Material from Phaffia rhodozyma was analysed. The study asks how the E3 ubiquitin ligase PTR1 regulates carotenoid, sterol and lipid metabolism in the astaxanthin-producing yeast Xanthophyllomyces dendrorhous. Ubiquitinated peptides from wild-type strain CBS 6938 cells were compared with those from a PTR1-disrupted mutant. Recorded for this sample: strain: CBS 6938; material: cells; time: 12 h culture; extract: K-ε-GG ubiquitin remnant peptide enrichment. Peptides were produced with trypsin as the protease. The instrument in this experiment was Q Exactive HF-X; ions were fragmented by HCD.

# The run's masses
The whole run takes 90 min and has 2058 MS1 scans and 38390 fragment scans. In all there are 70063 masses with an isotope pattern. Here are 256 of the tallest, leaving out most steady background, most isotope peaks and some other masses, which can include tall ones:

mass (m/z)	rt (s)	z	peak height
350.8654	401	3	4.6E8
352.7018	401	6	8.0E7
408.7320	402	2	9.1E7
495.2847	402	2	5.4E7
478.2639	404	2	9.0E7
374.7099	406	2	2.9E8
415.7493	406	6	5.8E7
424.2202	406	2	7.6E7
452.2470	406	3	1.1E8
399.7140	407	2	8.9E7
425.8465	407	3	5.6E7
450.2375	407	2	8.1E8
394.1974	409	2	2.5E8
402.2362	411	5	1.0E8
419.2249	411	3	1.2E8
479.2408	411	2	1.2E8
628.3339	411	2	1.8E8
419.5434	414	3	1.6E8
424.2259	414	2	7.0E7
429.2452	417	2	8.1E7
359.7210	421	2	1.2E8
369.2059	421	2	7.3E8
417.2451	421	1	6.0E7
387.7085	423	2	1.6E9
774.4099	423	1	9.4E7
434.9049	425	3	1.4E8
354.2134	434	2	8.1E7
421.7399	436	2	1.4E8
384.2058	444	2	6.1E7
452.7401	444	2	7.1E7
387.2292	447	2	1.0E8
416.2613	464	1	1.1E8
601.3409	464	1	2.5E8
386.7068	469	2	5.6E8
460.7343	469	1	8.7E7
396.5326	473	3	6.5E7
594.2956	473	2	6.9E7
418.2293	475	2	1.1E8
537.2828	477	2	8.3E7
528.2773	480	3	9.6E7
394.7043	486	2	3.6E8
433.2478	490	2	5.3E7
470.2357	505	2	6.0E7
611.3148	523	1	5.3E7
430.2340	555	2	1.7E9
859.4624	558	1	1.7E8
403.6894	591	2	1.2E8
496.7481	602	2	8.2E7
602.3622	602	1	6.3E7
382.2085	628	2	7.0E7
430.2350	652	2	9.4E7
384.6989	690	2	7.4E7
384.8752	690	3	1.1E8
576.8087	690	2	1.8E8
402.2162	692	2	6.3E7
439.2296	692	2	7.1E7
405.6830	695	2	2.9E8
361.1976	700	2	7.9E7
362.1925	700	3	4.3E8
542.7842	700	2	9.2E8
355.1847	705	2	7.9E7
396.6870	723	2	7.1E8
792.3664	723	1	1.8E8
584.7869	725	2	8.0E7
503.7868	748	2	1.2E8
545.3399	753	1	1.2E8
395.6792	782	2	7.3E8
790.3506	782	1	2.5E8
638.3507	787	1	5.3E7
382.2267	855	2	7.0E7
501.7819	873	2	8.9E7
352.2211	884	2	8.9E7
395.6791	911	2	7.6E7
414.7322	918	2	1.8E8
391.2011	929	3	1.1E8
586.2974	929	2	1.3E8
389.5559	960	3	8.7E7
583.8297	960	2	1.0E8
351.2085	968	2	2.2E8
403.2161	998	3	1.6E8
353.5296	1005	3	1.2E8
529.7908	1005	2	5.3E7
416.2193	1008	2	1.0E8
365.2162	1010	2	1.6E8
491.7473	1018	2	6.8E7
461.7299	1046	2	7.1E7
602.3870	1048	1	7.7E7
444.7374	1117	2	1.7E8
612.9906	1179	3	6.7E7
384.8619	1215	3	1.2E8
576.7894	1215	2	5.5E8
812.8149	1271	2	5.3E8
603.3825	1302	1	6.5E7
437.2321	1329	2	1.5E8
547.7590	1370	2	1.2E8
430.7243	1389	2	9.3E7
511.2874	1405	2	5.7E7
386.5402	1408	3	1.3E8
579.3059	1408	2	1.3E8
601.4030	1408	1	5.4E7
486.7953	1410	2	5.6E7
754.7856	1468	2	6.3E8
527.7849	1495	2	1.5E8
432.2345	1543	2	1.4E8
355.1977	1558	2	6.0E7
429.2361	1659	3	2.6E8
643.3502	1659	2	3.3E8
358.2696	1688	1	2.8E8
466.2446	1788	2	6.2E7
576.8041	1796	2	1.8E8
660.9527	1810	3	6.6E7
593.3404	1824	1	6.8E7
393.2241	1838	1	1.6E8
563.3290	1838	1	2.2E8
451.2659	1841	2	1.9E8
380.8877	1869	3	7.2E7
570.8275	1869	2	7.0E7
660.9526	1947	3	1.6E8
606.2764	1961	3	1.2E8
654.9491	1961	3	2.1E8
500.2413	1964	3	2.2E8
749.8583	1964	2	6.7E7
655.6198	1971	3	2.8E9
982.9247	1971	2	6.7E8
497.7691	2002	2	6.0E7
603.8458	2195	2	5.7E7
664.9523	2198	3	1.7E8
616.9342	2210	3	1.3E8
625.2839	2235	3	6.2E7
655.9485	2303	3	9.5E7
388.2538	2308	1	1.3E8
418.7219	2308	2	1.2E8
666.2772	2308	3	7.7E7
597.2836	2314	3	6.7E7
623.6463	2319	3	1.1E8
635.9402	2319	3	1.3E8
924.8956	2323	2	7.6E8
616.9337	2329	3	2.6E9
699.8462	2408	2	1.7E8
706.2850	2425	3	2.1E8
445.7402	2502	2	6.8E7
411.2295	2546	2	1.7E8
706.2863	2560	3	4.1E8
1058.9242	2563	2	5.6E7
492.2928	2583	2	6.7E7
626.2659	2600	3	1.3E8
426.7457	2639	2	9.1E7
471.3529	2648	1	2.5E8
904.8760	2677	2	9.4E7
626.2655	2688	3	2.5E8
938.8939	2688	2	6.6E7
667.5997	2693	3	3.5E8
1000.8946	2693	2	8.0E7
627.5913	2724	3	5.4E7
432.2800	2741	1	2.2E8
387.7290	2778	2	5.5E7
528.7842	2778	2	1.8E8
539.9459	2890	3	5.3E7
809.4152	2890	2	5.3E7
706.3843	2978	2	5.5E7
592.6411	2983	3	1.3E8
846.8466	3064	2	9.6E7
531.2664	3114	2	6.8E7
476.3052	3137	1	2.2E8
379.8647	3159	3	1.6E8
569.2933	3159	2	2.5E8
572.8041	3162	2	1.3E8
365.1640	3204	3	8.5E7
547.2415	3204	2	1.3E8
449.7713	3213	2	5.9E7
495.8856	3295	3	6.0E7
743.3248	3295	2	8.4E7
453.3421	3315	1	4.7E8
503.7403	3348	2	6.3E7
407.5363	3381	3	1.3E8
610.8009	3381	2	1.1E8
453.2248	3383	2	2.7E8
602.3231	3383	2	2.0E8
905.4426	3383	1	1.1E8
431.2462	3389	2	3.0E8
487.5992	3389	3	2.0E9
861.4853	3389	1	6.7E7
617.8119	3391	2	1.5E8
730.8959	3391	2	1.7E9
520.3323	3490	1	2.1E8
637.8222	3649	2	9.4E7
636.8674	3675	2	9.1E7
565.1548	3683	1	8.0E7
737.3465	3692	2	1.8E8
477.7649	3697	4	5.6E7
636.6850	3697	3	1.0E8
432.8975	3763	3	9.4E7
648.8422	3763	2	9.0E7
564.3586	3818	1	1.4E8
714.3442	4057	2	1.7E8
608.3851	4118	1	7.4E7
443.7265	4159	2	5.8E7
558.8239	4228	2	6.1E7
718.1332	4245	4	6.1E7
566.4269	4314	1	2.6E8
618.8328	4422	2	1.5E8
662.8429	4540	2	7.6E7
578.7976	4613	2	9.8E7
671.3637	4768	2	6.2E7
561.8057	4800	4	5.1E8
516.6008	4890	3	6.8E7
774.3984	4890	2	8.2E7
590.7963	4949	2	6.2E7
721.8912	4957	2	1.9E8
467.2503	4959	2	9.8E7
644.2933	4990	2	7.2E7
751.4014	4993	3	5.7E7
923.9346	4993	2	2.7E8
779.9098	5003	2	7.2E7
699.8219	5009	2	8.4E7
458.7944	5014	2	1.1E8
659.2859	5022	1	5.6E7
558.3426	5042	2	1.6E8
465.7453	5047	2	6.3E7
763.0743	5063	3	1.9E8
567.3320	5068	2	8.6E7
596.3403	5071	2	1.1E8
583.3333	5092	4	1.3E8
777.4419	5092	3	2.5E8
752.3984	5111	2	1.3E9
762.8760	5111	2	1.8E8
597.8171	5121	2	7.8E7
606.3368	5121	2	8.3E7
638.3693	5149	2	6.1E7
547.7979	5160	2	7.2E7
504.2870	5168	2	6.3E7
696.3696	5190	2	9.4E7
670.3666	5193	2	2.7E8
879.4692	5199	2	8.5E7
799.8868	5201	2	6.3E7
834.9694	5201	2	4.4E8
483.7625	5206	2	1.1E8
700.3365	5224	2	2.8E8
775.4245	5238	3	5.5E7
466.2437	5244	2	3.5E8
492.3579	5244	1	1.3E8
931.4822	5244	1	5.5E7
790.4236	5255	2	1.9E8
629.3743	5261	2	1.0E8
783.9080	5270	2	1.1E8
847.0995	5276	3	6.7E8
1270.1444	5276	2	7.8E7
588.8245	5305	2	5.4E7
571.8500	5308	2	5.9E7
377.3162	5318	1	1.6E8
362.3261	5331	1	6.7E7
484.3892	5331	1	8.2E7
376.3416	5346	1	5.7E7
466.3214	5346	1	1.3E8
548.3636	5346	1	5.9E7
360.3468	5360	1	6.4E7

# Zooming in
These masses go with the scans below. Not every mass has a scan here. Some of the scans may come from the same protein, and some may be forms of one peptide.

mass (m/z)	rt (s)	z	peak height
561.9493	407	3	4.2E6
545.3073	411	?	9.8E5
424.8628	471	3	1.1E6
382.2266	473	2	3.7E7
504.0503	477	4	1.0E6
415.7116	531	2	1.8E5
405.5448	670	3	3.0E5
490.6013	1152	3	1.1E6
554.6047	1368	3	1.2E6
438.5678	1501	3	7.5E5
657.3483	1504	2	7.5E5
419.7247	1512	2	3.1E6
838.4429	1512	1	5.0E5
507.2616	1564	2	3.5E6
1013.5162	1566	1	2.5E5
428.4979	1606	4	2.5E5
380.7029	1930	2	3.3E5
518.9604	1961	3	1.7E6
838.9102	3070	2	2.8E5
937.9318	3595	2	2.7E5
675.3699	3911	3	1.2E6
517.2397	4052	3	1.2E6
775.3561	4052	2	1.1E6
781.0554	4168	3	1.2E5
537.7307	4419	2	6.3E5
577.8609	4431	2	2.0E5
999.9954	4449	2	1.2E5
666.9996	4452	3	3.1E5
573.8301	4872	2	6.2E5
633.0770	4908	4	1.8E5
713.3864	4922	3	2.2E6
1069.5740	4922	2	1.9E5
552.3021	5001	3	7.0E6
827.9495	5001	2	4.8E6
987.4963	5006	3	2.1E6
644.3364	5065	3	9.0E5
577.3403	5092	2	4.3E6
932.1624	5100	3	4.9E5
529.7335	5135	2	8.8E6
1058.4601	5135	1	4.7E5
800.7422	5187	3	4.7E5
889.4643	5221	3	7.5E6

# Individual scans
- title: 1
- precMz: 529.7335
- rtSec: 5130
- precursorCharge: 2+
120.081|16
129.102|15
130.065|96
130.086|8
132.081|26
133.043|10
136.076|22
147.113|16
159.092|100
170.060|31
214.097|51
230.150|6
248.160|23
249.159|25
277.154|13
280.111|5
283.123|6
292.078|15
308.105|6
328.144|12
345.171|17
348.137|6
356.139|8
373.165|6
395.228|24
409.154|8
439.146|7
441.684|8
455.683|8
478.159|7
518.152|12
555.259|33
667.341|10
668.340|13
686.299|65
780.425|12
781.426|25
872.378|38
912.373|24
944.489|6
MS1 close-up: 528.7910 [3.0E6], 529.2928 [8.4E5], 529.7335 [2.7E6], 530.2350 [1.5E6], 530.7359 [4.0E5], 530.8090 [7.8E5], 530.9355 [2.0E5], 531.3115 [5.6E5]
Rank 1: WWMC(+57.02)FTK (confidence 0.99)
Peaks accounted for: immonium W at 159.092 | y5 at 686.299 | y6 at 872.378 | y4 at 555.259 | y3 at 395.228 | y2 at 248.160 | a2 at 345.171 | y1 at 147.113 | immonium F at 120.081 | int(MC(+57.02)) at 292.078 | y1-H2O at 129.102 | immonium C(cam) at 133.043 | y1-NH3 at 130.086 | int(C(+57.02)FT) at 409.154 | int(MC(+57.02)F) at 439.146 | int(WMC(+57.02)) at 478.159 | int(C(+57.02)F) at 308.105 | b2 at 373.165 | y2-H2O at 230.150 | int(C(+57.02)F-CO) at 280.111

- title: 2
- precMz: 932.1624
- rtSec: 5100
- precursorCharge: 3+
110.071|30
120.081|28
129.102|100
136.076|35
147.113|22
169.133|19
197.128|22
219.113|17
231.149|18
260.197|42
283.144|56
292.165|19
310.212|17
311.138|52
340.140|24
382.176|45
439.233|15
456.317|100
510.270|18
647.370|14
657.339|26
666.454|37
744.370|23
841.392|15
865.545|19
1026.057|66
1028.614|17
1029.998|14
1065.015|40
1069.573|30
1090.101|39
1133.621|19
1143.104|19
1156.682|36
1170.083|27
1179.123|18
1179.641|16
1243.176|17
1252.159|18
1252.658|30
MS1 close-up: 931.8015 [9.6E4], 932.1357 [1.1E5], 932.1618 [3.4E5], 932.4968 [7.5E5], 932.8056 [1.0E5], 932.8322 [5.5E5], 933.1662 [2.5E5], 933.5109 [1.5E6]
Rank 1: KYFAFSPGYVNLNHGAYGAAPLPVLK (confidence 0.99)
Peaks accounted for: y4 at 456.317 | y1-H2O at 129.102 | y20 2+ at 1026.057 | int(YF-CO) at 283.144 | int(YF) at 311.138 | int(YFA) at 382.176 | y2 at 260.197 | b20 2+ at 1065.015 | y6 at 666.454 | y12 at 1156.682 | immonium Y at 136.076 | y24 2+ M+1 at 1252.658 | y21 2+ at 1069.573 | immonium H at 110.071 | immonium F at 120.081 | b22 2+ at 1170.083 | b5 at 657.339 | b6 at 744.370 | int(PV) at 197.128 | y1 at 147.113 | y9 at 865.545 | y22 2+ at 1143.104 | int(PV-CO) at 169.133 | b2 at 292.165 | y24 2+ at 1252.159 | b4 at 510.270 | int(LPV) at 310.212 | y10 at 1028.614 | int(FA) at 219.113 | b3 at 439.233 | y13 2+ at 647.370

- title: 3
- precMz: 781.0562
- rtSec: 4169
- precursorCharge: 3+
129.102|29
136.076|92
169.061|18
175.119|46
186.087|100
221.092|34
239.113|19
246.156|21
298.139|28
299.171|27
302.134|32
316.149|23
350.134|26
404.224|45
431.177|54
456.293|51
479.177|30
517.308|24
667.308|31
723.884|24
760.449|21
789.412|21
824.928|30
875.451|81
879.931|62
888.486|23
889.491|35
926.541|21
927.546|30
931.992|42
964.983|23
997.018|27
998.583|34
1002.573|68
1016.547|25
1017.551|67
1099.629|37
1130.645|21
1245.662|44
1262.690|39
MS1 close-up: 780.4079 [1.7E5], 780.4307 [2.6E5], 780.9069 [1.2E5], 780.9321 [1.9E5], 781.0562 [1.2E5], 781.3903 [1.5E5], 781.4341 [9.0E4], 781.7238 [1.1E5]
Rank 1: YGEEITAAC(+57.02)ESKPDLFLK(+114.04)R (confidence 0.90)
Peaks accounted for: immonium Y at 136.076 | y14 2+ at 875.451 | y7 at 1002.573 | y1 at 175.119 | y15 2+ at 931.992 | b2 at 221.092 | b4 at 479.177 | y13 2+ at 824.928 | b3 at 350.134 | y6-NH3 at 888.486 | y12 2+ at 789.412

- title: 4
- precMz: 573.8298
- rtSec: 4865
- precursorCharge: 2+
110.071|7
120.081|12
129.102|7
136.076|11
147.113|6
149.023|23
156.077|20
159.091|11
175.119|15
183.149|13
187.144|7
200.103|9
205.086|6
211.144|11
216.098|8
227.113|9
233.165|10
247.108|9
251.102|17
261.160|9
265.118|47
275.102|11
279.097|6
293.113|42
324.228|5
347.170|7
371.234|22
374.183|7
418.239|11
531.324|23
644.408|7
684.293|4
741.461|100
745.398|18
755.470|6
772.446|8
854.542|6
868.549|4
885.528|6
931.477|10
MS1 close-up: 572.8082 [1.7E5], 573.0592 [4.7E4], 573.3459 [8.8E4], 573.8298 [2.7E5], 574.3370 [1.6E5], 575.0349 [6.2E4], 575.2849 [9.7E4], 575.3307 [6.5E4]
Rank 1: EYIPLLATAR (confidence 0.99)
Peaks accounted for: y7 at 741.461 | a2 at 265.118 | b2 at 293.113 | y5 at 531.324 | y7 2+ at 371.234 | y1 at 175.119 | int(IP-CO) at 183.149 | int(IP) at 211.144 | y4 at 418.239 | immonium Y at 136.076 | b2-H2O at 275.102 | y6 at 644.408 | y8 at 854.542 | int(IPL) at 324.228

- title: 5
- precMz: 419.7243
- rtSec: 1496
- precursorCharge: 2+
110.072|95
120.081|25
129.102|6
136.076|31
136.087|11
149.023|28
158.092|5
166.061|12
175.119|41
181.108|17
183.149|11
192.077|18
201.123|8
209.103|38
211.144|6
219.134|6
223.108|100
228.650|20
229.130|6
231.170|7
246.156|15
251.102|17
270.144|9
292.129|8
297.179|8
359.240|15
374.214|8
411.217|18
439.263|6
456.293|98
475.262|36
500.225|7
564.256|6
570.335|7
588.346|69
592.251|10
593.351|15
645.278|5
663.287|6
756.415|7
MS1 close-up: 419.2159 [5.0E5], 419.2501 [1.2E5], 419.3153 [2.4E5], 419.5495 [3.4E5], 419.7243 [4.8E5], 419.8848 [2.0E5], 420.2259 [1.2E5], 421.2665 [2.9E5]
Rank 1: SYLTQAR (confidence 0.99)
Peaks accounted for: a2 at 223.108 | y5 at 588.346 | y1 at 175.119 | y4 at 475.262 | immonium Y at 136.076 | b2 at 251.102 | y2 at 246.156 | y3 at 374.214 | y5-H2O at 570.335 | y2-NH3 at 229.130 | y1-NH3 at 158.092
Likely co-fragmented peptide: AHSGFYHPIAR (3+, m/z 419.22): b2 at 209.103 | y3 at 359.240 | y4 at 456.293 | b5 at 500.225 | y5 at 593.351 | b6 at 663.287 | y6 at 756.415

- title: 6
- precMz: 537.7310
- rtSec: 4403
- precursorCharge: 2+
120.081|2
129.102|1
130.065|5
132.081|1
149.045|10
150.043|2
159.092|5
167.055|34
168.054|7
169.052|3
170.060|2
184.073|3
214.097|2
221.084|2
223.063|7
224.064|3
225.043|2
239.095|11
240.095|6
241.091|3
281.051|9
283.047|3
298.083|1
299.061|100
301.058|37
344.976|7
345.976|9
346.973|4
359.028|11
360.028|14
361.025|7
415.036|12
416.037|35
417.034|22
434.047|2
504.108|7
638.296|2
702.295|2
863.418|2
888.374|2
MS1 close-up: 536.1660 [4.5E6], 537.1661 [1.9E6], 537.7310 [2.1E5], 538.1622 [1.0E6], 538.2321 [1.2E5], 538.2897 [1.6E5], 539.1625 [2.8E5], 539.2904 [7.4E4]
Rank 1: WWM(+15.99)C(+57.02)FTK (confidence 0.90)
Peaks accounted for: immonium W at 159.092 | y5-CH4SO at 638.296 | y5 at 702.295 | immonium F at 120.081 | y6 at 888.374 | y1-H2O at 129.102

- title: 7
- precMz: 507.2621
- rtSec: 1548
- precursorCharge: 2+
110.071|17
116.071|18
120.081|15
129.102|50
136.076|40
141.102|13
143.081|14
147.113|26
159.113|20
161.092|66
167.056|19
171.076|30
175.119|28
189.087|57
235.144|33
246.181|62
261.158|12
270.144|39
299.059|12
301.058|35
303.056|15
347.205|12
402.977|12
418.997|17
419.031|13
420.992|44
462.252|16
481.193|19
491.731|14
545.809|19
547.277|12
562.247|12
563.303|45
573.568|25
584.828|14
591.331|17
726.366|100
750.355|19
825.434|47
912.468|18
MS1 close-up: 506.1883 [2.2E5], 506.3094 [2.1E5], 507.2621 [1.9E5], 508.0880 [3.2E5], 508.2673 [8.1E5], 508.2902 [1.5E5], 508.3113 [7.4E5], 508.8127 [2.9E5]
Rank 1: TSVYTTDVK (confidence 0.99)
Peaks accounted for: y6 at 726.366 | a2 at 161.092 | y2 at 246.181 | b2 at 189.087 | y1-H2O at 129.102 | y7 at 825.434 | y5 at 563.303 | immonium Y at 136.076 | b3-H2O at 270.144 | b2-H2O at 171.076 | y1 at 147.113 | int(YTTD) at 481.193 | y8 at 912.468 | y4 at 462.252

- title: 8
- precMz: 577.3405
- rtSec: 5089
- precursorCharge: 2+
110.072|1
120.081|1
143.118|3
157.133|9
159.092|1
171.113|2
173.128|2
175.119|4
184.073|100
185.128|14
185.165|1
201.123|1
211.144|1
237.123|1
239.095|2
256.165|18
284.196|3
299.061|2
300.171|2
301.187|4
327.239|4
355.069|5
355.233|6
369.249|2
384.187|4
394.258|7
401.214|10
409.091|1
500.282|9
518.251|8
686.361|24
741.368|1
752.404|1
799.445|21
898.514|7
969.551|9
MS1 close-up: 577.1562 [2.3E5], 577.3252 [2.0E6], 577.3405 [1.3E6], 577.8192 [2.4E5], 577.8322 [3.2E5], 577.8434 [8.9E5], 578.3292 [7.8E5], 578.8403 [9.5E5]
Rank 1: ALAVLWVPER (confidence 0.99)
Peaks accounted for: y5 at 686.361 | y6 at 799.445 | b3 at 256.165 | b2 at 185.128 | y3 at 401.214 | y4 at 500.282 | a2 at 157.133 | y8 at 969.551 | y7 at 898.514 | b4 at 355.233 | a4 at 327.239 | y3-NH3 at 384.187 | y1 at 175.119 | int(LAV) at 284.196 | int(AV-CO) at 143.118 | int(AV) at 171.113 | int(LW) at 300.171 | immonium W at 159.092

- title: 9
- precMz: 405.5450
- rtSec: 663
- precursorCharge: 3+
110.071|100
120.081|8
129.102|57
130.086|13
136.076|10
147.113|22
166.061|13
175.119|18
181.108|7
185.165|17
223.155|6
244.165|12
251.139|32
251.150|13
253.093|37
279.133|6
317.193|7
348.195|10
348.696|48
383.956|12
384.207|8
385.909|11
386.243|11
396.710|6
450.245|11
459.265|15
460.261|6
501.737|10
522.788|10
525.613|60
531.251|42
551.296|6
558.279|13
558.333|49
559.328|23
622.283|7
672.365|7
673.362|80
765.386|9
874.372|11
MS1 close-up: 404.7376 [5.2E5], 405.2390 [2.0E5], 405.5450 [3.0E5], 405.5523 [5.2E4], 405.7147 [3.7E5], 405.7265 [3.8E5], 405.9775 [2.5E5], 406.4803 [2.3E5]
Rank 1: VLKDHC(+57.02)DSLK (confidence 0.99)
Peaks accounted for: immonium H at 110.071 | y1-H2O at 129.102 | y1 at 147.113 | a2 at 185.165 | y9 2+ at 558.279 | y1-NH3 at 130.086 | y7 at 874.372 | y8 2+ at 501.737 | y5 at 622.283

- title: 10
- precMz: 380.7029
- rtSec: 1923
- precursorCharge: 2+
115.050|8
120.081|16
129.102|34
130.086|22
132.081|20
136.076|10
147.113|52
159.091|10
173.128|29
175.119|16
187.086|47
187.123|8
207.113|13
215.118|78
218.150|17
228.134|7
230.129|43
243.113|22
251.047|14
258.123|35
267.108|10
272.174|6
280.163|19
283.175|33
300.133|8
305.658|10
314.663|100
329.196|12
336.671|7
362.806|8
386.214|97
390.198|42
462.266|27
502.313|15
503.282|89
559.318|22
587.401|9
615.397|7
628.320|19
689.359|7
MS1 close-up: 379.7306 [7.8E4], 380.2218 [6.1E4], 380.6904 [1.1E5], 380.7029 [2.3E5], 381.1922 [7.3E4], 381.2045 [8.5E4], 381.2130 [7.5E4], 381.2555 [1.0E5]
Rank 1: AWLGGEK (confidence 0.98)
Peaks accounted for: y5 at 503.282 | y1 at 147.113 | y4-NH3 2+ at 187.086 | a2 at 230.129 | y4 at 390.198 | b2 at 258.123 | y1-H2O at 129.102 | y1-NH3 at 130.086 | immonium W at 159.091 | int(LGG) at 228.134 | y6 at 689.359 | y6-NH3 2+ at 336.671

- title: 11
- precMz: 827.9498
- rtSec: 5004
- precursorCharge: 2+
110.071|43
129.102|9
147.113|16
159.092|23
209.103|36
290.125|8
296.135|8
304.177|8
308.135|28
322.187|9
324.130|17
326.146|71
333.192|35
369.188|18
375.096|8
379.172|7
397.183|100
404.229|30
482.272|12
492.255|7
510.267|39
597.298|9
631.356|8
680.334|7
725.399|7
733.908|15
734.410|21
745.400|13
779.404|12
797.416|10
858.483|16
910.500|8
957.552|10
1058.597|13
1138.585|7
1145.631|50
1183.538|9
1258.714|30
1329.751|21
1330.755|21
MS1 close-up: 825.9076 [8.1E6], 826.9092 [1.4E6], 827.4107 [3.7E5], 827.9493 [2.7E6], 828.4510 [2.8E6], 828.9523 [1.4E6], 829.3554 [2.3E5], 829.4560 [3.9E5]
Rank 1: TSHAISTVLNNIAWK (confidence 0.99)
Peaks accounted for: b4 at 397.183 | b3 at 326.146 | y10 at 1145.631 | immonium H at 110.071 | b5 at 510.267 | int(HA) at 209.103 | y2 at 333.192 | y11 at 1258.714 | y3 at 404.229 | b3-H2O at 308.135 | immonium W at 159.092 | y13 2+ M+1 at 734.410 | y12 M+1 at 1330.755 | y12 at 1329.751 | a4 at 369.188 | y1 at 147.113 | y7 at 858.483 | y13 2+ at 733.908 | y9 at 1058.597 | y6 at 745.400 | a5 at 482.272 | b8-H2O at 779.404 | y8 at 957.552 | b8 at 797.416 | int(HAI) at 322.187 | y1-H2O at 129.102 | b6 at 597.298 | y5 at 631.356 | int(SHA) at 296.135 | b9 at 910.500 | b4-H2O at 379.172 | b7-H2O at 680.334 | b11 at 1138.585 | b5-H2O at 492.255 | y13-NH3 2+ at 725.399

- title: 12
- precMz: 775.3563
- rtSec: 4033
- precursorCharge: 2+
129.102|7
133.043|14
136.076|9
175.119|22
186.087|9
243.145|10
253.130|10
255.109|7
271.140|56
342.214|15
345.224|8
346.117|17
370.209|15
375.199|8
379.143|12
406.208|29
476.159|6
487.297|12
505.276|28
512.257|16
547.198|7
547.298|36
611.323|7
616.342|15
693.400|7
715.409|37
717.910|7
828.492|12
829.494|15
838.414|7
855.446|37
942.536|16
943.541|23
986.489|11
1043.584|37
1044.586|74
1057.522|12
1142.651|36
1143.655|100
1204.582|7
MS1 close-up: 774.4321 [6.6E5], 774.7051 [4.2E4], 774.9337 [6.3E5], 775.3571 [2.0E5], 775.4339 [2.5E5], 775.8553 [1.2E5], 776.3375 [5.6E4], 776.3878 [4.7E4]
Rank 1: ANC(+57.02)FAMPFVHNNK (confidence 0.99)
Peaks accounted for: y7 at 855.446 | b3 at 346.117 | y4 at 512.257 | immonium C(cam) at 133.043 | y9 at 1057.522 | y8 at 986.489 | y2-H2O at 243.145 | b2 at 186.087 | y3 at 375.199 | b5-NH3 at 547.198 | y1-H2O at 129.102 | y10 at 1204.582 | y7-NH3 at 838.414 | y5 at 611.323 | b4-NH3 at 476.159

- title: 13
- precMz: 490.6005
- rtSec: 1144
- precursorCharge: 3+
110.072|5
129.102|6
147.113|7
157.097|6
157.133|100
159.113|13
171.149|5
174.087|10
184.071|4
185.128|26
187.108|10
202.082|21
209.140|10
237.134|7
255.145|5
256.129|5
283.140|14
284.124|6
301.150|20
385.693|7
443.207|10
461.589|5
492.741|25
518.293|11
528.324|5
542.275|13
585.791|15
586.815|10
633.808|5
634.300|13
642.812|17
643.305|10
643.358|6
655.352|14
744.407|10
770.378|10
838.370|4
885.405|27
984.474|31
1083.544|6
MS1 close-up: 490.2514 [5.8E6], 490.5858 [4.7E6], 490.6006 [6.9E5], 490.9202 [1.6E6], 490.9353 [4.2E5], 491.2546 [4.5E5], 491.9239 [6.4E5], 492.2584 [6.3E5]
Rank 1: SPLLEK(+114.04)C(+57.02)PQKR (confidence 0.75); alternatively SPLLEKC(+57.02)PQK(+114.04)R (confidence 0.10)
Peaks accounted for under the best match: y8 2+ at 586.815 | y9 2+ at 643.358 | a2 at 157.097 | y4 at 528.324 | y10 3+ at 461.589

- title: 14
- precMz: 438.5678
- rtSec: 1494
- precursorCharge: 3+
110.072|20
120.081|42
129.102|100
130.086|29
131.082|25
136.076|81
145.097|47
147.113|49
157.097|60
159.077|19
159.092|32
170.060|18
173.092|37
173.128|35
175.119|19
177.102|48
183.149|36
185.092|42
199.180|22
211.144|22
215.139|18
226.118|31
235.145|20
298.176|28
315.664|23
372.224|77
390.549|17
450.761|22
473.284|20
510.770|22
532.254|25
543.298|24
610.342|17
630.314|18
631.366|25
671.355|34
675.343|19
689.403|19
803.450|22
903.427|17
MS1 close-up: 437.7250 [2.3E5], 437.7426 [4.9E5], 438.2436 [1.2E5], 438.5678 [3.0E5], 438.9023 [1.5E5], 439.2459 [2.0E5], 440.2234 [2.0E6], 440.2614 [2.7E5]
Rank 1: SPLLEK(+114.04)C(+57.02)PQK (confidence 0.99)
Peaks accounted for: y1-H2O at 129.102 | y3 at 372.224 | a2 at 157.097 | y1 at 147.113 | b2 at 185.092 | y1-NH3 at 130.086 | b3 at 298.176 | y4 at 532.254 | y6 at 903.427

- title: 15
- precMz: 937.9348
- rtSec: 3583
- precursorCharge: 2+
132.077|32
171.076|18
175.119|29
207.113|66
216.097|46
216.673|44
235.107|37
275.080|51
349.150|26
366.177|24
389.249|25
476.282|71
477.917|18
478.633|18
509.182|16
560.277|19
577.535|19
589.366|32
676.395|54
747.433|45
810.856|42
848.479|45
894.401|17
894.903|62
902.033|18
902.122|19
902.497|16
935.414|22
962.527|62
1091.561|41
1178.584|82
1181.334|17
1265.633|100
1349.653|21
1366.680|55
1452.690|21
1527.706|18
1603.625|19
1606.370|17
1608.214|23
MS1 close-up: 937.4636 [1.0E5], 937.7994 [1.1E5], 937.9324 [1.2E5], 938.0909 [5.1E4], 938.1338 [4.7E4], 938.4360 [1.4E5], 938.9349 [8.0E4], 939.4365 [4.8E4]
Rank 1: SFNC(+57.02)TSSENTASLSTLR (confidence 0.99)
Peaks accounted for: y12 at 1265.633 | y11 at 1178.584 | y4 at 476.282 | a2 at 207.113 | y9 at 962.527 | y13 at 1366.680 | y6 at 676.395 | int(NC(+57.02)) at 275.080 | int(NT) at 216.097 | y7 at 747.433 | y8 at 848.479 | y10 at 1091.561 | b2 at 235.107 | y5 at 589.366 | y1 at 175.119 | b3 at 349.150 | y3 at 389.249 | y13-NH3 at 1349.653 | y16 2+ at 894.401 | b4 at 509.182

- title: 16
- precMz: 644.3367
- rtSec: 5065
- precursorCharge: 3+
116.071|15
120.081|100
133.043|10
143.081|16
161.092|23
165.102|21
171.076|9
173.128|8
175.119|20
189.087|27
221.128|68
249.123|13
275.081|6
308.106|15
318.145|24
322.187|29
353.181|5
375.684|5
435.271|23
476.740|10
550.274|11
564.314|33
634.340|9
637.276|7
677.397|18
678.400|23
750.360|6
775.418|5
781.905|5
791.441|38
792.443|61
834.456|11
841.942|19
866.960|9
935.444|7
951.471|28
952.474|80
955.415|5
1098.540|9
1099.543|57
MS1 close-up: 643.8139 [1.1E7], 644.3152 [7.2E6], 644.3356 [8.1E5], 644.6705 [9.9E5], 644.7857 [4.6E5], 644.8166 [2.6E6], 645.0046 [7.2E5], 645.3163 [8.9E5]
Rank 1: TFPMAHAEIVSLTESAVK (confidence 0.40)
Peaks accounted for: immonium F at 120.081 | a2 at 221.128 | y16 2+ at 841.942 | b2 at 249.123 | y8 at 834.456 | y6 at 634.340 | int(PMAHAE) at 637.276

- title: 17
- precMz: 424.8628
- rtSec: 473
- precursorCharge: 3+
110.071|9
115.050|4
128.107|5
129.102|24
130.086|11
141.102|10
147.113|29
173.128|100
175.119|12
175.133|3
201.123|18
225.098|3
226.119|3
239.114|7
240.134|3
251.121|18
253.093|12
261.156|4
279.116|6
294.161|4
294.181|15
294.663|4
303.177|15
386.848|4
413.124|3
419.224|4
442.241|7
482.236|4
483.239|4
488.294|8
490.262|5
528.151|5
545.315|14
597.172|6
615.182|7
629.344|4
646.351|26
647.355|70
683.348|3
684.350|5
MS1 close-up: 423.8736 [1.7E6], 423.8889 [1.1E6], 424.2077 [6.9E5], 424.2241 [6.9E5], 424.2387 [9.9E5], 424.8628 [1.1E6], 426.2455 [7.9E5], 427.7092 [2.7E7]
Rank 1: DHC(+57.02)DSLK(+114.04)QR (confidence 0.99)
Peaks accounted for: y2 at 303.177 | y3 at 545.315 | b2 at 253.093 | y1 at 175.119 | immonium H at 110.071 | b5 at 615.182 | b5-H2O at 597.172 | b4 at 528.151 | a2 at 225.098 | b3 at 413.124

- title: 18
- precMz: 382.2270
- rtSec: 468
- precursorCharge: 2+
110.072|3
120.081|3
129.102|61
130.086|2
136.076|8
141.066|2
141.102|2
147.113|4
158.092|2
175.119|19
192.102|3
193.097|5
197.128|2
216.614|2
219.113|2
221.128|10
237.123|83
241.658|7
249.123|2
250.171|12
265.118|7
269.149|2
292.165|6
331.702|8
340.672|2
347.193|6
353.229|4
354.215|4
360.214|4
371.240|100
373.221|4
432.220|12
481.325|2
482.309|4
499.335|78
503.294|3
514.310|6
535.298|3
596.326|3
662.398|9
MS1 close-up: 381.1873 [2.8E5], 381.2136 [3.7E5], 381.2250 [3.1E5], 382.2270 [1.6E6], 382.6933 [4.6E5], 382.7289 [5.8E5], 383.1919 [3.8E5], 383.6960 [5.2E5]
Rank 1: unidentified

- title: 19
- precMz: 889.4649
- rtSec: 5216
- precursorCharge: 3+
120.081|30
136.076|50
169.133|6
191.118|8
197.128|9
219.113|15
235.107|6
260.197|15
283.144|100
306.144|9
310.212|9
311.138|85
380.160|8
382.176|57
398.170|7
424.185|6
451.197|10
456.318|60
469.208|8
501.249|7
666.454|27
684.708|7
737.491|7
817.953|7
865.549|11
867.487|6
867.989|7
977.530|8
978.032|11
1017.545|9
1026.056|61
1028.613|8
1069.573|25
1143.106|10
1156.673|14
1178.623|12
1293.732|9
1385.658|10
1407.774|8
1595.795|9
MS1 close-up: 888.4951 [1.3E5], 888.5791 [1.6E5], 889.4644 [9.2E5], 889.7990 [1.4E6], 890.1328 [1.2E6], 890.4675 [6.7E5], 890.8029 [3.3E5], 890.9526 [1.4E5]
Compared with scan 2, this peptide measures about 128.09 Da lighter. Recurring here: scan 2's y4, y6, y9, y10, y12, y20 2+, y21 2+ and y22 2+. Moved by the same mass: scan 2's b3 to 311.138 (b2 here), b4 to 382.176 (b3 here).
Rank 1: YFAFSPGYVNLNHGAYGAAPLPVLK (confidence 0.99)
Peaks accounted for: a2 at 283.144 | b2 at 311.138 | y20 2+ at 1026.056 | y4 at 456.318 | b3 at 382.176 | immonium Y at 136.076 | immonium F at 120.081 | y6 at 666.454 | y21 2+ at 1069.573 | y2 at 260.197 | int(FA) at 219.113 | y12 at 1156.673 | y23 2+ at 1178.623 | y9 at 865.549 | y19 2+ M+1 at 978.032 | y22 2+ at 1143.106 | int(PV) at 197.128 | y20-NH3 2+ at 1017.545 | int(AFS) at 306.144 | int(LPV) at 310.212 | y13 at 1293.732 | y10 at 1028.613 | y14 at 1407.774 | y19 2+ at 977.530 | int(FA-CO) at 191.118 | y7 at 737.491 | y17 2+ M+1 at 867.989 | y16 2+ at 817.953 | int(FS) at 235.107 | int(PV-CO) at 169.133 | y17 2+ at 867.487

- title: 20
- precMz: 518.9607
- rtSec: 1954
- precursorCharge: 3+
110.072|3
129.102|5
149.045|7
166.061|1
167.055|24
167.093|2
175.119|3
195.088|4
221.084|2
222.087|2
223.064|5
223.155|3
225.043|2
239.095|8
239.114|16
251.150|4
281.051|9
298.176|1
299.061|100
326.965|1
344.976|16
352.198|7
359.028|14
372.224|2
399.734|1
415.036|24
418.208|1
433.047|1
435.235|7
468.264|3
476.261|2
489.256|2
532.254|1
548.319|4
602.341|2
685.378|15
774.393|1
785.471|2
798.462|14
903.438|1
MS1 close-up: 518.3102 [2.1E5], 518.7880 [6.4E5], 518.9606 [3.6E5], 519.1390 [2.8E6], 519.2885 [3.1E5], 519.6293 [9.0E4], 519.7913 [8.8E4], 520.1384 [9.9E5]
Against scan 14, the neutral mass is about 241.18 Da heavier. Shared peaks include scan 14's y3, y4 and y6.
Rank 1: LKSPLLEK(+114.04)C(+57.02)PQK (confidence 0.90)
Peaks accounted for: y1-H2O at 129.102 | y3 at 372.224 | y6 at 903.438 | y4 at 532.254 | y5 at 774.393
Likely co-fragmented peptide: THLHIPYR (2+, m/z 518.79): y1 at 175.119 | b2 at 239.114 | b3 at 352.198 | y3 at 435.235 | b4 at 489.256 | y4 at 548.319 | b5 at 602.341 | y5 at 685.378 | y6 at 798.462

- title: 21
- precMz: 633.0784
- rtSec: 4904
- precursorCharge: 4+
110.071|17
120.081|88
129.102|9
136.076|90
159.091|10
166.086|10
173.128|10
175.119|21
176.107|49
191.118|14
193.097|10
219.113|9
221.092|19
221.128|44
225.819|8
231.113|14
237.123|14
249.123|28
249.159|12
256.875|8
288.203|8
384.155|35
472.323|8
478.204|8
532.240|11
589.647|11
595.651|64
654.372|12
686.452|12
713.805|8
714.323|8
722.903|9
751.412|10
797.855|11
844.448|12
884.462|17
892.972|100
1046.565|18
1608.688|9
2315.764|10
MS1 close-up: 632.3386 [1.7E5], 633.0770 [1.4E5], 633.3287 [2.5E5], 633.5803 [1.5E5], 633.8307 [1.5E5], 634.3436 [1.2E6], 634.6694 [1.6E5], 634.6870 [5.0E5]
Rank 1: FTYGYIPGEGHNLQEHSVVLIR (confidence 0.90)
Peaks accounted for: y16 2+ at 892.972 | immonium Y at 136.076 | immonium F at 120.081 | y16 3+ at 595.651 | a2 at 221.128 | int(YGY) at 384.155 | b2 at 249.123 | y1 at 175.119 | int(YG) at 221.092 | y16-NH3 2+ at 884.462 | immonium H at 110.071 | b2-H2O at 231.113 | y15 2+ at 844.448 | y11 2+ at 654.372 | y6 at 686.452 | y13 2+ at 751.412 | int(YG-CO) at 193.097 | y12 2+ at 722.903 | int(PGEGH) at 478.204 | y2 at 288.203

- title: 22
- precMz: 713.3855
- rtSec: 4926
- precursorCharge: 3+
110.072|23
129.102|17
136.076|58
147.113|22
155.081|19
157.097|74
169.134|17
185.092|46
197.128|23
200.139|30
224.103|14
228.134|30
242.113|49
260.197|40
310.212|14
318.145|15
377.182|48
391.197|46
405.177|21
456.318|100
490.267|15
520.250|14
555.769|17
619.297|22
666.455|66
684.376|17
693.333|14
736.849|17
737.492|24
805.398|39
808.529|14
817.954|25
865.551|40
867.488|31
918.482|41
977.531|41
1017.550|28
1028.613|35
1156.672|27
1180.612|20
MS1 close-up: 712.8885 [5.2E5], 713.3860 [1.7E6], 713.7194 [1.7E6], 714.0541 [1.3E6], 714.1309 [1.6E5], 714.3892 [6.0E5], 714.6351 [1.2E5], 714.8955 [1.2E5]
Compared with scan 19, the neutral mass is about 528.24 Da lighter. Shared peaks include that scan's y6, y7, y9, y10, y12, y16 2+, y17 2+ and y19 2+.
Rank 1: SPGYVNLNHGAYGAAPLPVLK (confidence 0.99)
Peaks accounted for: y4 at 456.318 | a2 at 157.097 | y6 at 666.455 | immonium Y at 136.076 | b3 at 242.113 | a4 at 377.182 | b2 at 185.092 | y19 2+ at 977.531 | y9 at 865.551 | y2 at 260.197 | y10 at 1028.613 | y17 2+ at 867.488 | int(NL) at 228.134 | int(NL-CO) at 200.139 | y20-NH3 2+ at 1017.550 | y12 at 1156.672 | y16 2+ at 817.954 | y7 at 737.492 | int(PV) at 197.128 | immonium H at 110.072 | y1 at 147.113 | b4 at 405.177 | int(PG) at 155.081 | b15 2+ at 736.849 | y1-H2O at 129.102 | b11 2+ at 555.769 | y20 3+ at 684.376 | int(PV-CO) at 169.134 | int(PGY) at 318.145 | int(YVNL) at 490.267 | int(LPV) at 310.212 | y8 at 808.529 | b10 2+ at 520.250 | b3-H2O at 224.103

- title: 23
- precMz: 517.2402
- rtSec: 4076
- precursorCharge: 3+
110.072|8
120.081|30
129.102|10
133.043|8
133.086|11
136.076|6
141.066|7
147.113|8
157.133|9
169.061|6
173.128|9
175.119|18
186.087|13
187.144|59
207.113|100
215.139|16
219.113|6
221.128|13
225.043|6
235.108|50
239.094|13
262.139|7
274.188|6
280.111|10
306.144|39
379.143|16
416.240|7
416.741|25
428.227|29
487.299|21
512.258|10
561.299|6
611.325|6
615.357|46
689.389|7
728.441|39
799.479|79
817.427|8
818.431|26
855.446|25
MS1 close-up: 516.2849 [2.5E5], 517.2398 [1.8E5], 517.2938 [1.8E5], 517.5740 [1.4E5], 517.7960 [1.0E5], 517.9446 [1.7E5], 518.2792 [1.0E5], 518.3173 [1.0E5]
The same neutral mass as scan 12, at another charge. Shared peaks include that scan's b2, y4, y5 and y7.
Rank 1: ANC(+57.02)FAMPFVHNNK (confidence 0.90)
Peaks accounted for: immonium F at 120.081 | y7 2+ at 428.227 | y7 at 855.446 | b2 at 186.087 | y1-H2O at 129.102 | y4 at 512.258 | immonium H at 110.072 | immonium C(cam) at 133.043 | y1 at 147.113 | y5 at 611.325 | b2-NH3 at 169.061

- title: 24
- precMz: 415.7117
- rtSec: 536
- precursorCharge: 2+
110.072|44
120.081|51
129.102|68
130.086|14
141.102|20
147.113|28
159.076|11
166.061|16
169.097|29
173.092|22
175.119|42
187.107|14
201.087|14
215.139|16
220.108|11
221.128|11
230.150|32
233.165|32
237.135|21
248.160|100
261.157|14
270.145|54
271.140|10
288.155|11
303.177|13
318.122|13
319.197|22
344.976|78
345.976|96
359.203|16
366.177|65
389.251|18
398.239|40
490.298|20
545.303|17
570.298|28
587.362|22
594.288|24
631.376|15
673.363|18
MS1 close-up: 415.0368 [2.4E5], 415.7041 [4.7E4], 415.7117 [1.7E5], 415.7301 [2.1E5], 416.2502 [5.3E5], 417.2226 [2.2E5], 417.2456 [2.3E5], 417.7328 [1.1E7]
Rank 1: VHDFNAK (confidence 0.95)
Peaks accounted for: y1-H2O at 129.102 | y6 2+ at 366.177 | immonium F at 120.081 | immonium H at 110.072 | y1 at 147.113 | y5 at 594.288 | b2 at 237.135 | y1-NH3 at 130.086

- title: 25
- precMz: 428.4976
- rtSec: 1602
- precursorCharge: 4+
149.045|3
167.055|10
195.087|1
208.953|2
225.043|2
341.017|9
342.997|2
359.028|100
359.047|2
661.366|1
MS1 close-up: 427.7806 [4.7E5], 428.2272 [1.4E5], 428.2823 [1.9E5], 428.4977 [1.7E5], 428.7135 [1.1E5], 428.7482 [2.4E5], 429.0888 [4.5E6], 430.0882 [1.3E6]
Rank 1: LK(+114.04)SPLLEKC(+57.02)PQKR (confidence 0.25); alternatively LKSPLLEKC(+57.02)PQK(+114.04)R (confidence 0.20); alternatively LKSPLLEK(+114.04)C(+57.02)PQKR (confidence 0.10)
Peaks accounted for under the best match: -

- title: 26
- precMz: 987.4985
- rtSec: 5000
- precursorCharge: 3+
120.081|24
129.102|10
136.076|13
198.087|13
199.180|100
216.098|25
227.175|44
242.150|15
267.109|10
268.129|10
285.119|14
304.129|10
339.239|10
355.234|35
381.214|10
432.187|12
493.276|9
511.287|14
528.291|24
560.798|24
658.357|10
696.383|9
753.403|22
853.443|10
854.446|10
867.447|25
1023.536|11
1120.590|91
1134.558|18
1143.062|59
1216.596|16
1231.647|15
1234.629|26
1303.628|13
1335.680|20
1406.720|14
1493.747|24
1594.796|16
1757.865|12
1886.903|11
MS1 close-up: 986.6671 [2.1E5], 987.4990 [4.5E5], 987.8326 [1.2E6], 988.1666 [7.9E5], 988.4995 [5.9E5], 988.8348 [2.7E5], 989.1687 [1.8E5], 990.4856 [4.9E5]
Rank 1: LIQSSFPTSIEYTSATNPGVNGPAPFHK (confidence 0.99)
Peaks accounted for: a2 at 199.180 | y11 at 1120.590 | y22 2+ at 1143.062 | b2 at 227.175 | b3 at 355.234 | y12 at 1234.629 | int(QS) at 216.098 | y8 at 867.447 | immonium F at 120.081 | y15 at 1493.747 | y11 2+ at 560.798 | y4 at 528.291 | y7 at 753.403 | y13 at 1335.680 | y22-NH3 2+ at 1134.558 | y23 2+ at 1216.596 | y16 at 1594.796 | int(IQ) at 242.150 | y14 at 1406.720 | b5-H2O at 511.287 | immonium Y at 136.076 | int(QS-H2O) at 198.087 | y25 2+ at 1303.628 | y17 at 1757.865 | y18 at 1886.903 | y10 at 1023.536 | y1-H2O at 129.102 | b6-H2O at 658.357 | y6 at 696.383

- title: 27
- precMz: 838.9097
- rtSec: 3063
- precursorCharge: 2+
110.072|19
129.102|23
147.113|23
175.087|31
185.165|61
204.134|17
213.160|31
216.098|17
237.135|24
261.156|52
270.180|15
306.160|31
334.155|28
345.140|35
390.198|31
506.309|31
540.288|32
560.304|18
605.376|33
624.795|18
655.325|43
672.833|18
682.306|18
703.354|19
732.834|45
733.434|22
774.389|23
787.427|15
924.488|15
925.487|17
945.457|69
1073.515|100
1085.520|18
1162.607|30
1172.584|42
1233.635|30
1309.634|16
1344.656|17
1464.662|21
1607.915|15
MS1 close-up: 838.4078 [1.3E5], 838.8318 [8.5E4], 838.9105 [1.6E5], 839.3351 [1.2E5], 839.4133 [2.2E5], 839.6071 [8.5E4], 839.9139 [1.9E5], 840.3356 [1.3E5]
Rank 1: VITDYC(+57.02)HNLAVEGGK picked at isotope +1 (confidence 0.80); alternatively VITDYC(+57.02)HN(+0.98)LAVEGGK (confidence 0.15)
Peaks accounted for under the best match: a2 at 185.165 | y3 at 261.156 | b2 at 213.160 | y4 at 390.198 | y1 at 147.113 | y1-H2O at 129.102 | immonium H at 110.072 | y6 at 560.304 | y2 at 204.134 | y9 M+1 at 925.487 | y8 at 787.427 | y9 at 924.488

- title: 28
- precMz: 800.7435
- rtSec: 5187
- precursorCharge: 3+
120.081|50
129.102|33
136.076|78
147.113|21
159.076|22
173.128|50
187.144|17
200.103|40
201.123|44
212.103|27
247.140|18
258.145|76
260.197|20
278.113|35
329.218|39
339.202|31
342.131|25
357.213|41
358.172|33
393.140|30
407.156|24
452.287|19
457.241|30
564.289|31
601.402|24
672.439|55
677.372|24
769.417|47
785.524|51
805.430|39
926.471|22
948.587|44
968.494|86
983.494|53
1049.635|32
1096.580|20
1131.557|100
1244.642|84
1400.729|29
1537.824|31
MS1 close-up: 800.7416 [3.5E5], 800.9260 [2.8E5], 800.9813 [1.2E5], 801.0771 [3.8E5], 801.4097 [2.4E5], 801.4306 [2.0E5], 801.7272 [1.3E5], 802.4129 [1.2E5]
Rank 1: ASAQVYNEPEDFTYIAK(+114.04)VLK (confidence 0.99)
Peaks accounted for: immonium Y at 136.076 | y5 at 672.439 | y6 at 785.524 | immonium F at 120.081 | y12 2+ at 769.417 | y7 at 948.587 | y1-H2O at 129.102 | b4 at 358.172 | y8 at 1049.635 | y12 at 1537.824 | b5 at 457.241 | b3-H2O at 212.103 | int(PED) at 342.131 | int(YNE) at 407.156 | y4 at 601.402 | b2 at 159.076 | y1 at 147.113 | y2 at 260.197

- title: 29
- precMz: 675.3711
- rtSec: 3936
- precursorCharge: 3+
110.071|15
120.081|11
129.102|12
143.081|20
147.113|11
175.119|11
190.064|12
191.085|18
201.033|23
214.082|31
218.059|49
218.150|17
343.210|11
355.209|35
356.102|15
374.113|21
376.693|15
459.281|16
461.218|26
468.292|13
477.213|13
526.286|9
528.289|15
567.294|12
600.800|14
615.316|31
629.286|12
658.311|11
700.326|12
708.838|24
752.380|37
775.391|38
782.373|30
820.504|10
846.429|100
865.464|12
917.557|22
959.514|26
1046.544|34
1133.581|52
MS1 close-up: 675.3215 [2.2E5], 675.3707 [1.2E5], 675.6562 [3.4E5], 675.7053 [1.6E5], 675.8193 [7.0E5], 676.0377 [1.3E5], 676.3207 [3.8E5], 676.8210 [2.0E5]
Rank 1: PESVLPANNANPPVLGHGIK (confidence 0.60)
Peaks accounted for: y9 at 917.557 | y9 2+ at 459.281 | immonium H at 110.071 | y1-H2O at 129.102 | y1 at 147.113 | y8 at 820.504 | b5 at 526.286
Likely co-fragmented peptide: GC(+57.02)SSIAC(+57.02)FLHAK (2+, m/z 675.82): b2 at 218.059 | y2 at 218.150 | y3 at 355.209 | y4 at 468.292 | y6 at 775.391 | y7 at 846.429 | y8 at 959.514 | y9 at 1046.544 | y10 at 1133.581

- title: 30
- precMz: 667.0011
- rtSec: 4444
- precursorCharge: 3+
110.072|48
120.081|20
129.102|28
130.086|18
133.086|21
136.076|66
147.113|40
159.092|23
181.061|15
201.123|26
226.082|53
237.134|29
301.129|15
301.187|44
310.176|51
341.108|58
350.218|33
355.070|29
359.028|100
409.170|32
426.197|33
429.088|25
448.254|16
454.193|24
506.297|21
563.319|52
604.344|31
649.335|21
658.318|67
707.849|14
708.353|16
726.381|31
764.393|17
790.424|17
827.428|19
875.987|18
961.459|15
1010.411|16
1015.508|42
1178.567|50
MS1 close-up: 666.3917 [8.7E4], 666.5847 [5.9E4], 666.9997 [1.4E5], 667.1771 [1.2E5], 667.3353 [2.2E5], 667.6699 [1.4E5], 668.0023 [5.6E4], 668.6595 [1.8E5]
Rank 1: ENDIIVHYSTTYGPVYK (confidence 0.99)
Peaks accounted for: y11 2+ at 658.318 | immonium Y at 136.076 | b3-H2O at 341.108 | b2-H2O at 226.082 | y5 at 563.319 | y2 at 310.176 | y10 at 1178.567 | immonium H at 110.072 | y9 at 1015.508 | y1 at 147.113 | int(IVH) at 350.218 | y6 at 726.381 | int(VH) at 237.134 | y1-H2O at 129.102 | b4-H2O at 454.193 | y4 at 506.297 | y7 at 827.428 | y1-NH3 at 130.086 | y13 2+ at 764.393 | y12 2+ M+1 at 708.353 | int(HY) at 301.129 | y12 2+ at 707.849

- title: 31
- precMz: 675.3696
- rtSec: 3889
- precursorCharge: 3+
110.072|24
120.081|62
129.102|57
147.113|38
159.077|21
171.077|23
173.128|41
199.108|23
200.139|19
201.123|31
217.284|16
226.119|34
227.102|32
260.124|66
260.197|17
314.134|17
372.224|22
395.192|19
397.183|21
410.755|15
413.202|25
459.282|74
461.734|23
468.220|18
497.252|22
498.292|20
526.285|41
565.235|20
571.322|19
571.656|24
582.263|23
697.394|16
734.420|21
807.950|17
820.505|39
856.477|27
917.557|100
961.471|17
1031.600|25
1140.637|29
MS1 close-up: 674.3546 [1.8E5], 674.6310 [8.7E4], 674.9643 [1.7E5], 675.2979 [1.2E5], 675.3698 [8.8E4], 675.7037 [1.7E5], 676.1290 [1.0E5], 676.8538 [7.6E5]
Rank 1: PESVLPANNANPPVLGHGIK (confidence 0.90)
Peaks accounted for: y9 at 917.557 | y9 2+ at 459.282 | y1-H2O at 129.102 | b5 at 526.285 | y8 at 820.505 | y1 at 147.113 | b2 at 227.102 | b4 at 413.202 | y10 at 1031.600 | immonium H at 110.072 | int(PANNAN) at 582.263 | a2 at 199.108 | int(PANN) at 397.183 | a5 at 498.292 | b4-H2O at 395.192 | int(PANNA) at 468.220 | y2 at 260.197 | b3 at 314.134 | y8 2+ at 410.755

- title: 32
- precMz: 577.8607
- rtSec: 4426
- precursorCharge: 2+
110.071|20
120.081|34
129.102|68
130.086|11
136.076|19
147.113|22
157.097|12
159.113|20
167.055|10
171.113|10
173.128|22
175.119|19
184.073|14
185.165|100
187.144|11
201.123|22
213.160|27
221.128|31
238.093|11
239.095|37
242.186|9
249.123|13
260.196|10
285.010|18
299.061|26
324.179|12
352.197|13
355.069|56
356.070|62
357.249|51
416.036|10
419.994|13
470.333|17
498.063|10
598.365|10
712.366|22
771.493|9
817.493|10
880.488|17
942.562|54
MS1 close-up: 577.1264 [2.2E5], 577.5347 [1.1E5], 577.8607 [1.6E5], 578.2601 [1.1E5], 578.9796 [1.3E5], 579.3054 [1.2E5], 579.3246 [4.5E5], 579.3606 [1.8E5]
Rank 1: LVGNTSILPLK (confidence 0.99)
Peaks accounted for: a2 at 185.165 | y1-H2O at 129.102 | y9 at 942.562 | y3 at 357.249 | b2 at 213.160 | y1 at 147.113 | y4 at 470.333 | y1-NH3 at 130.086 | y2 at 260.196 | a3 at 242.186 | y7 at 771.493

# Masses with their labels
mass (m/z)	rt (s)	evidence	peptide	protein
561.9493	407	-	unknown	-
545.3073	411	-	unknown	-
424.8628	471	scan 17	DHC(+57.02)DSLK(+114.04)QR	Cysteine desulfurase NFS1 (A0A0F7SU51)
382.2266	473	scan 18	unknown	-
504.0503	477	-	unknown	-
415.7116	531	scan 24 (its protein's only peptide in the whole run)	VHDFNAK	Conserved alpha-helical protein (A0A0F7SQX1) (rests on one peptide)
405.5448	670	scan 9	VLKDHC(+57.02)DSLK	Cysteine desulfurase NFS1 (A0A0F7SU51)
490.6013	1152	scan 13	SPLLEK(+114.04)C(+57.02)PQKR (site uncertain)	Ribosomal protein s12 (A0A0F7SEH4)
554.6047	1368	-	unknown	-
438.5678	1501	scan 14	SPLLEK(+114.04)C(+57.02)PQK	Ribosomal protein s12 (A0A0F7SEH4)
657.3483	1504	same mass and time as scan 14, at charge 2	SPLLEK(+114.04)C(+57.02)PQK	Ribosomal protein s12 (A0A0F7SEH4)
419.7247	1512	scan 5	SYLTQAR	Actin-related protein 2/3 complex subunit 3 (A0A0F7SF40)
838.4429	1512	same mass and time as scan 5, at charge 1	SYLTQAR	Actin-related protein 2/3 complex subunit 3 (A0A0F7SF40)
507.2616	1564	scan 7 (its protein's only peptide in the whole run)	TSVYTTDVK	Adf-like domain-containing protein (A0A0F7STG8) (rests on one peptide)
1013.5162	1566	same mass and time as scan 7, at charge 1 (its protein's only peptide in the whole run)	TSVYTTDVK	Adf-like domain-containing protein (A0A0F7STG8) (rests on one peptide)
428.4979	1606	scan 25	LK(+114.04)SPLLEKC(+57.02)PQKR (only a guess)	Ribosomal protein s12 (A0A0F7SEH4), if the peptide is right
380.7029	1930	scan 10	AWLGGEK	Cysteine desulfurase NFS1 (A0A0F7SU51)
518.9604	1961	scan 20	LKSPLLEK(+114.04)C(+57.02)PQK	Ribosomal protein s12 (A0A0F7SEH4)
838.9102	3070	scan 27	VITDYC(+57.02)HNLAVEGGK picked at isotope +1 (uncertain)	Cysteine desulfurase NFS1 (A0A0F7SU51)
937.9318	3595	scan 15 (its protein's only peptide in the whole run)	SFNC(+57.02)TSSENTASLSTLR	SEY1 (rests on one peptide)
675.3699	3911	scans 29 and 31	PESVLPANNANPPVLGHGIK	Cysteine desulfurase NFS1 (A0A0F7SU51)
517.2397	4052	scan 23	ANC(+57.02)FAMPFVHNNK	Cysteine desulfurase NFS1 (A0A0F7SU51)
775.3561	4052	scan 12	ANC(+57.02)FAMPFVHNNK	Cysteine desulfurase NFS1 (A0A0F7SU51)
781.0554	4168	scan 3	YGEEITAAC(+57.02)ESKPDLFLK(+114.04)R	Cysteine desulfurase NFS1 (A0A0F7SU51)
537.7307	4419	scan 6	WWM(+15.99)C(+57.02)FTK	Actin-related protein 2/3 complex subunit 3 (A0A0F7SF40)
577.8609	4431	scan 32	LVGNTSILPLK	Actin-related protein 2/3 complex subunit 3 (A0A0F7SF40)
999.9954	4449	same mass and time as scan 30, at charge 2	ENDIIVHYSTTYGPVYK	Cysteine desulfurase NFS1 (A0A0F7SU51)
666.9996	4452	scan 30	ENDIIVHYSTTYGPVYK	Cysteine desulfurase NFS1 (A0A0F7SU51)
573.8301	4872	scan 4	EYIPLLATAR	Cysteine desulfurase NFS1 (A0A0F7SU51)
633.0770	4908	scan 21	FTYGYIPGEGHNLQEHSVVLIR	Ribosomal protein s12 (A0A0F7SEH4)
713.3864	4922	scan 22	SPGYVNLNHGAYGAAPLPVLK	Cysteine desulfurase NFS1 (A0A0F7SU51)
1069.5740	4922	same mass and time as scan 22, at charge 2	SPGYVNLNHGAYGAAPLPVLK	Cysteine desulfurase NFS1 (A0A0F7SU51)
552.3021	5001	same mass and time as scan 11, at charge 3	TSHAISTVLNNIAWK	Cysteine desulfurase NFS1 (A0A0F7SU51)
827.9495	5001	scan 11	TSHAISTVLNNIAWK	Cysteine desulfurase NFS1 (A0A0F7SU51)
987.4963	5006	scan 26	LIQSSFPTSIEYTSATNPGVNGPAPFHK	Cysteine desulfurase NFS1 (A0A0F7SU51)
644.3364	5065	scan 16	TFPMAHAEIVSLTESAVK (only a guess)	Cysteine desulfurase NFS1 (A0A0F7SU51), if the peptide is right
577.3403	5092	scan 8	ALAVLWVPER	Cysteine desulfurase NFS1 (A0A0F7SU51)
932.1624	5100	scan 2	KYFAFSPGYVNLNHGAYGAAPLPVLK	Cysteine desulfurase NFS1 (A0A0F7SU51)
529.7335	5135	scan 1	WWMC(+57.02)FTK	Actin-related protein 2/3 complex subunit 3 (A0A0F7SF40)
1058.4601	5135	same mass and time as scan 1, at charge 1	WWMC(+57.02)FTK	Actin-related protein 2/3 complex subunit 3 (A0A0F7SF40)
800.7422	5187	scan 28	ASAQVYNEPEDFTYIAK(+114.04)VLK	Cysteine desulfurase NFS1 (A0A0F7SU51)
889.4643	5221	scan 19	YFAFSPGYVNLNHGAYGAAPLPVLK	Cysteine desulfurase NFS1 (A0A0F7SU51)

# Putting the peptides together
- Scans 1, 5, 6 and 32: 3 peptides of Actin-related protein 2/3 complex subunit 3 (A0A0F7SF40, Phaffia rhodozyma). These scans cover residues 16-26, 136-142 and 169-175 of its 182 residues.
- Scans 2, 3, 4, 8, 9, 10, 11, 12, 17, 19, 22, 23, 26, 27, 28, 30 and 31: 16 peptides of Cysteine desulfurase NFS1 (A0A0F7SU51, Phaffia rhodozyma). These scans cover residues 183-257, 277-308, 426-435, 439-466, 490-511, 568-580 and 585-613 of its 618 residues. Scans 16 and 29 may belong here too.
- Scans 13, 14, 20 and 21: 4 peptides of Ribosomal protein s12 (A0A0F7SEH4, Phaffia rhodozyma). These scans cover residues 80-92 and 123-144 of its 186 residues. Scan 25 may belong here too.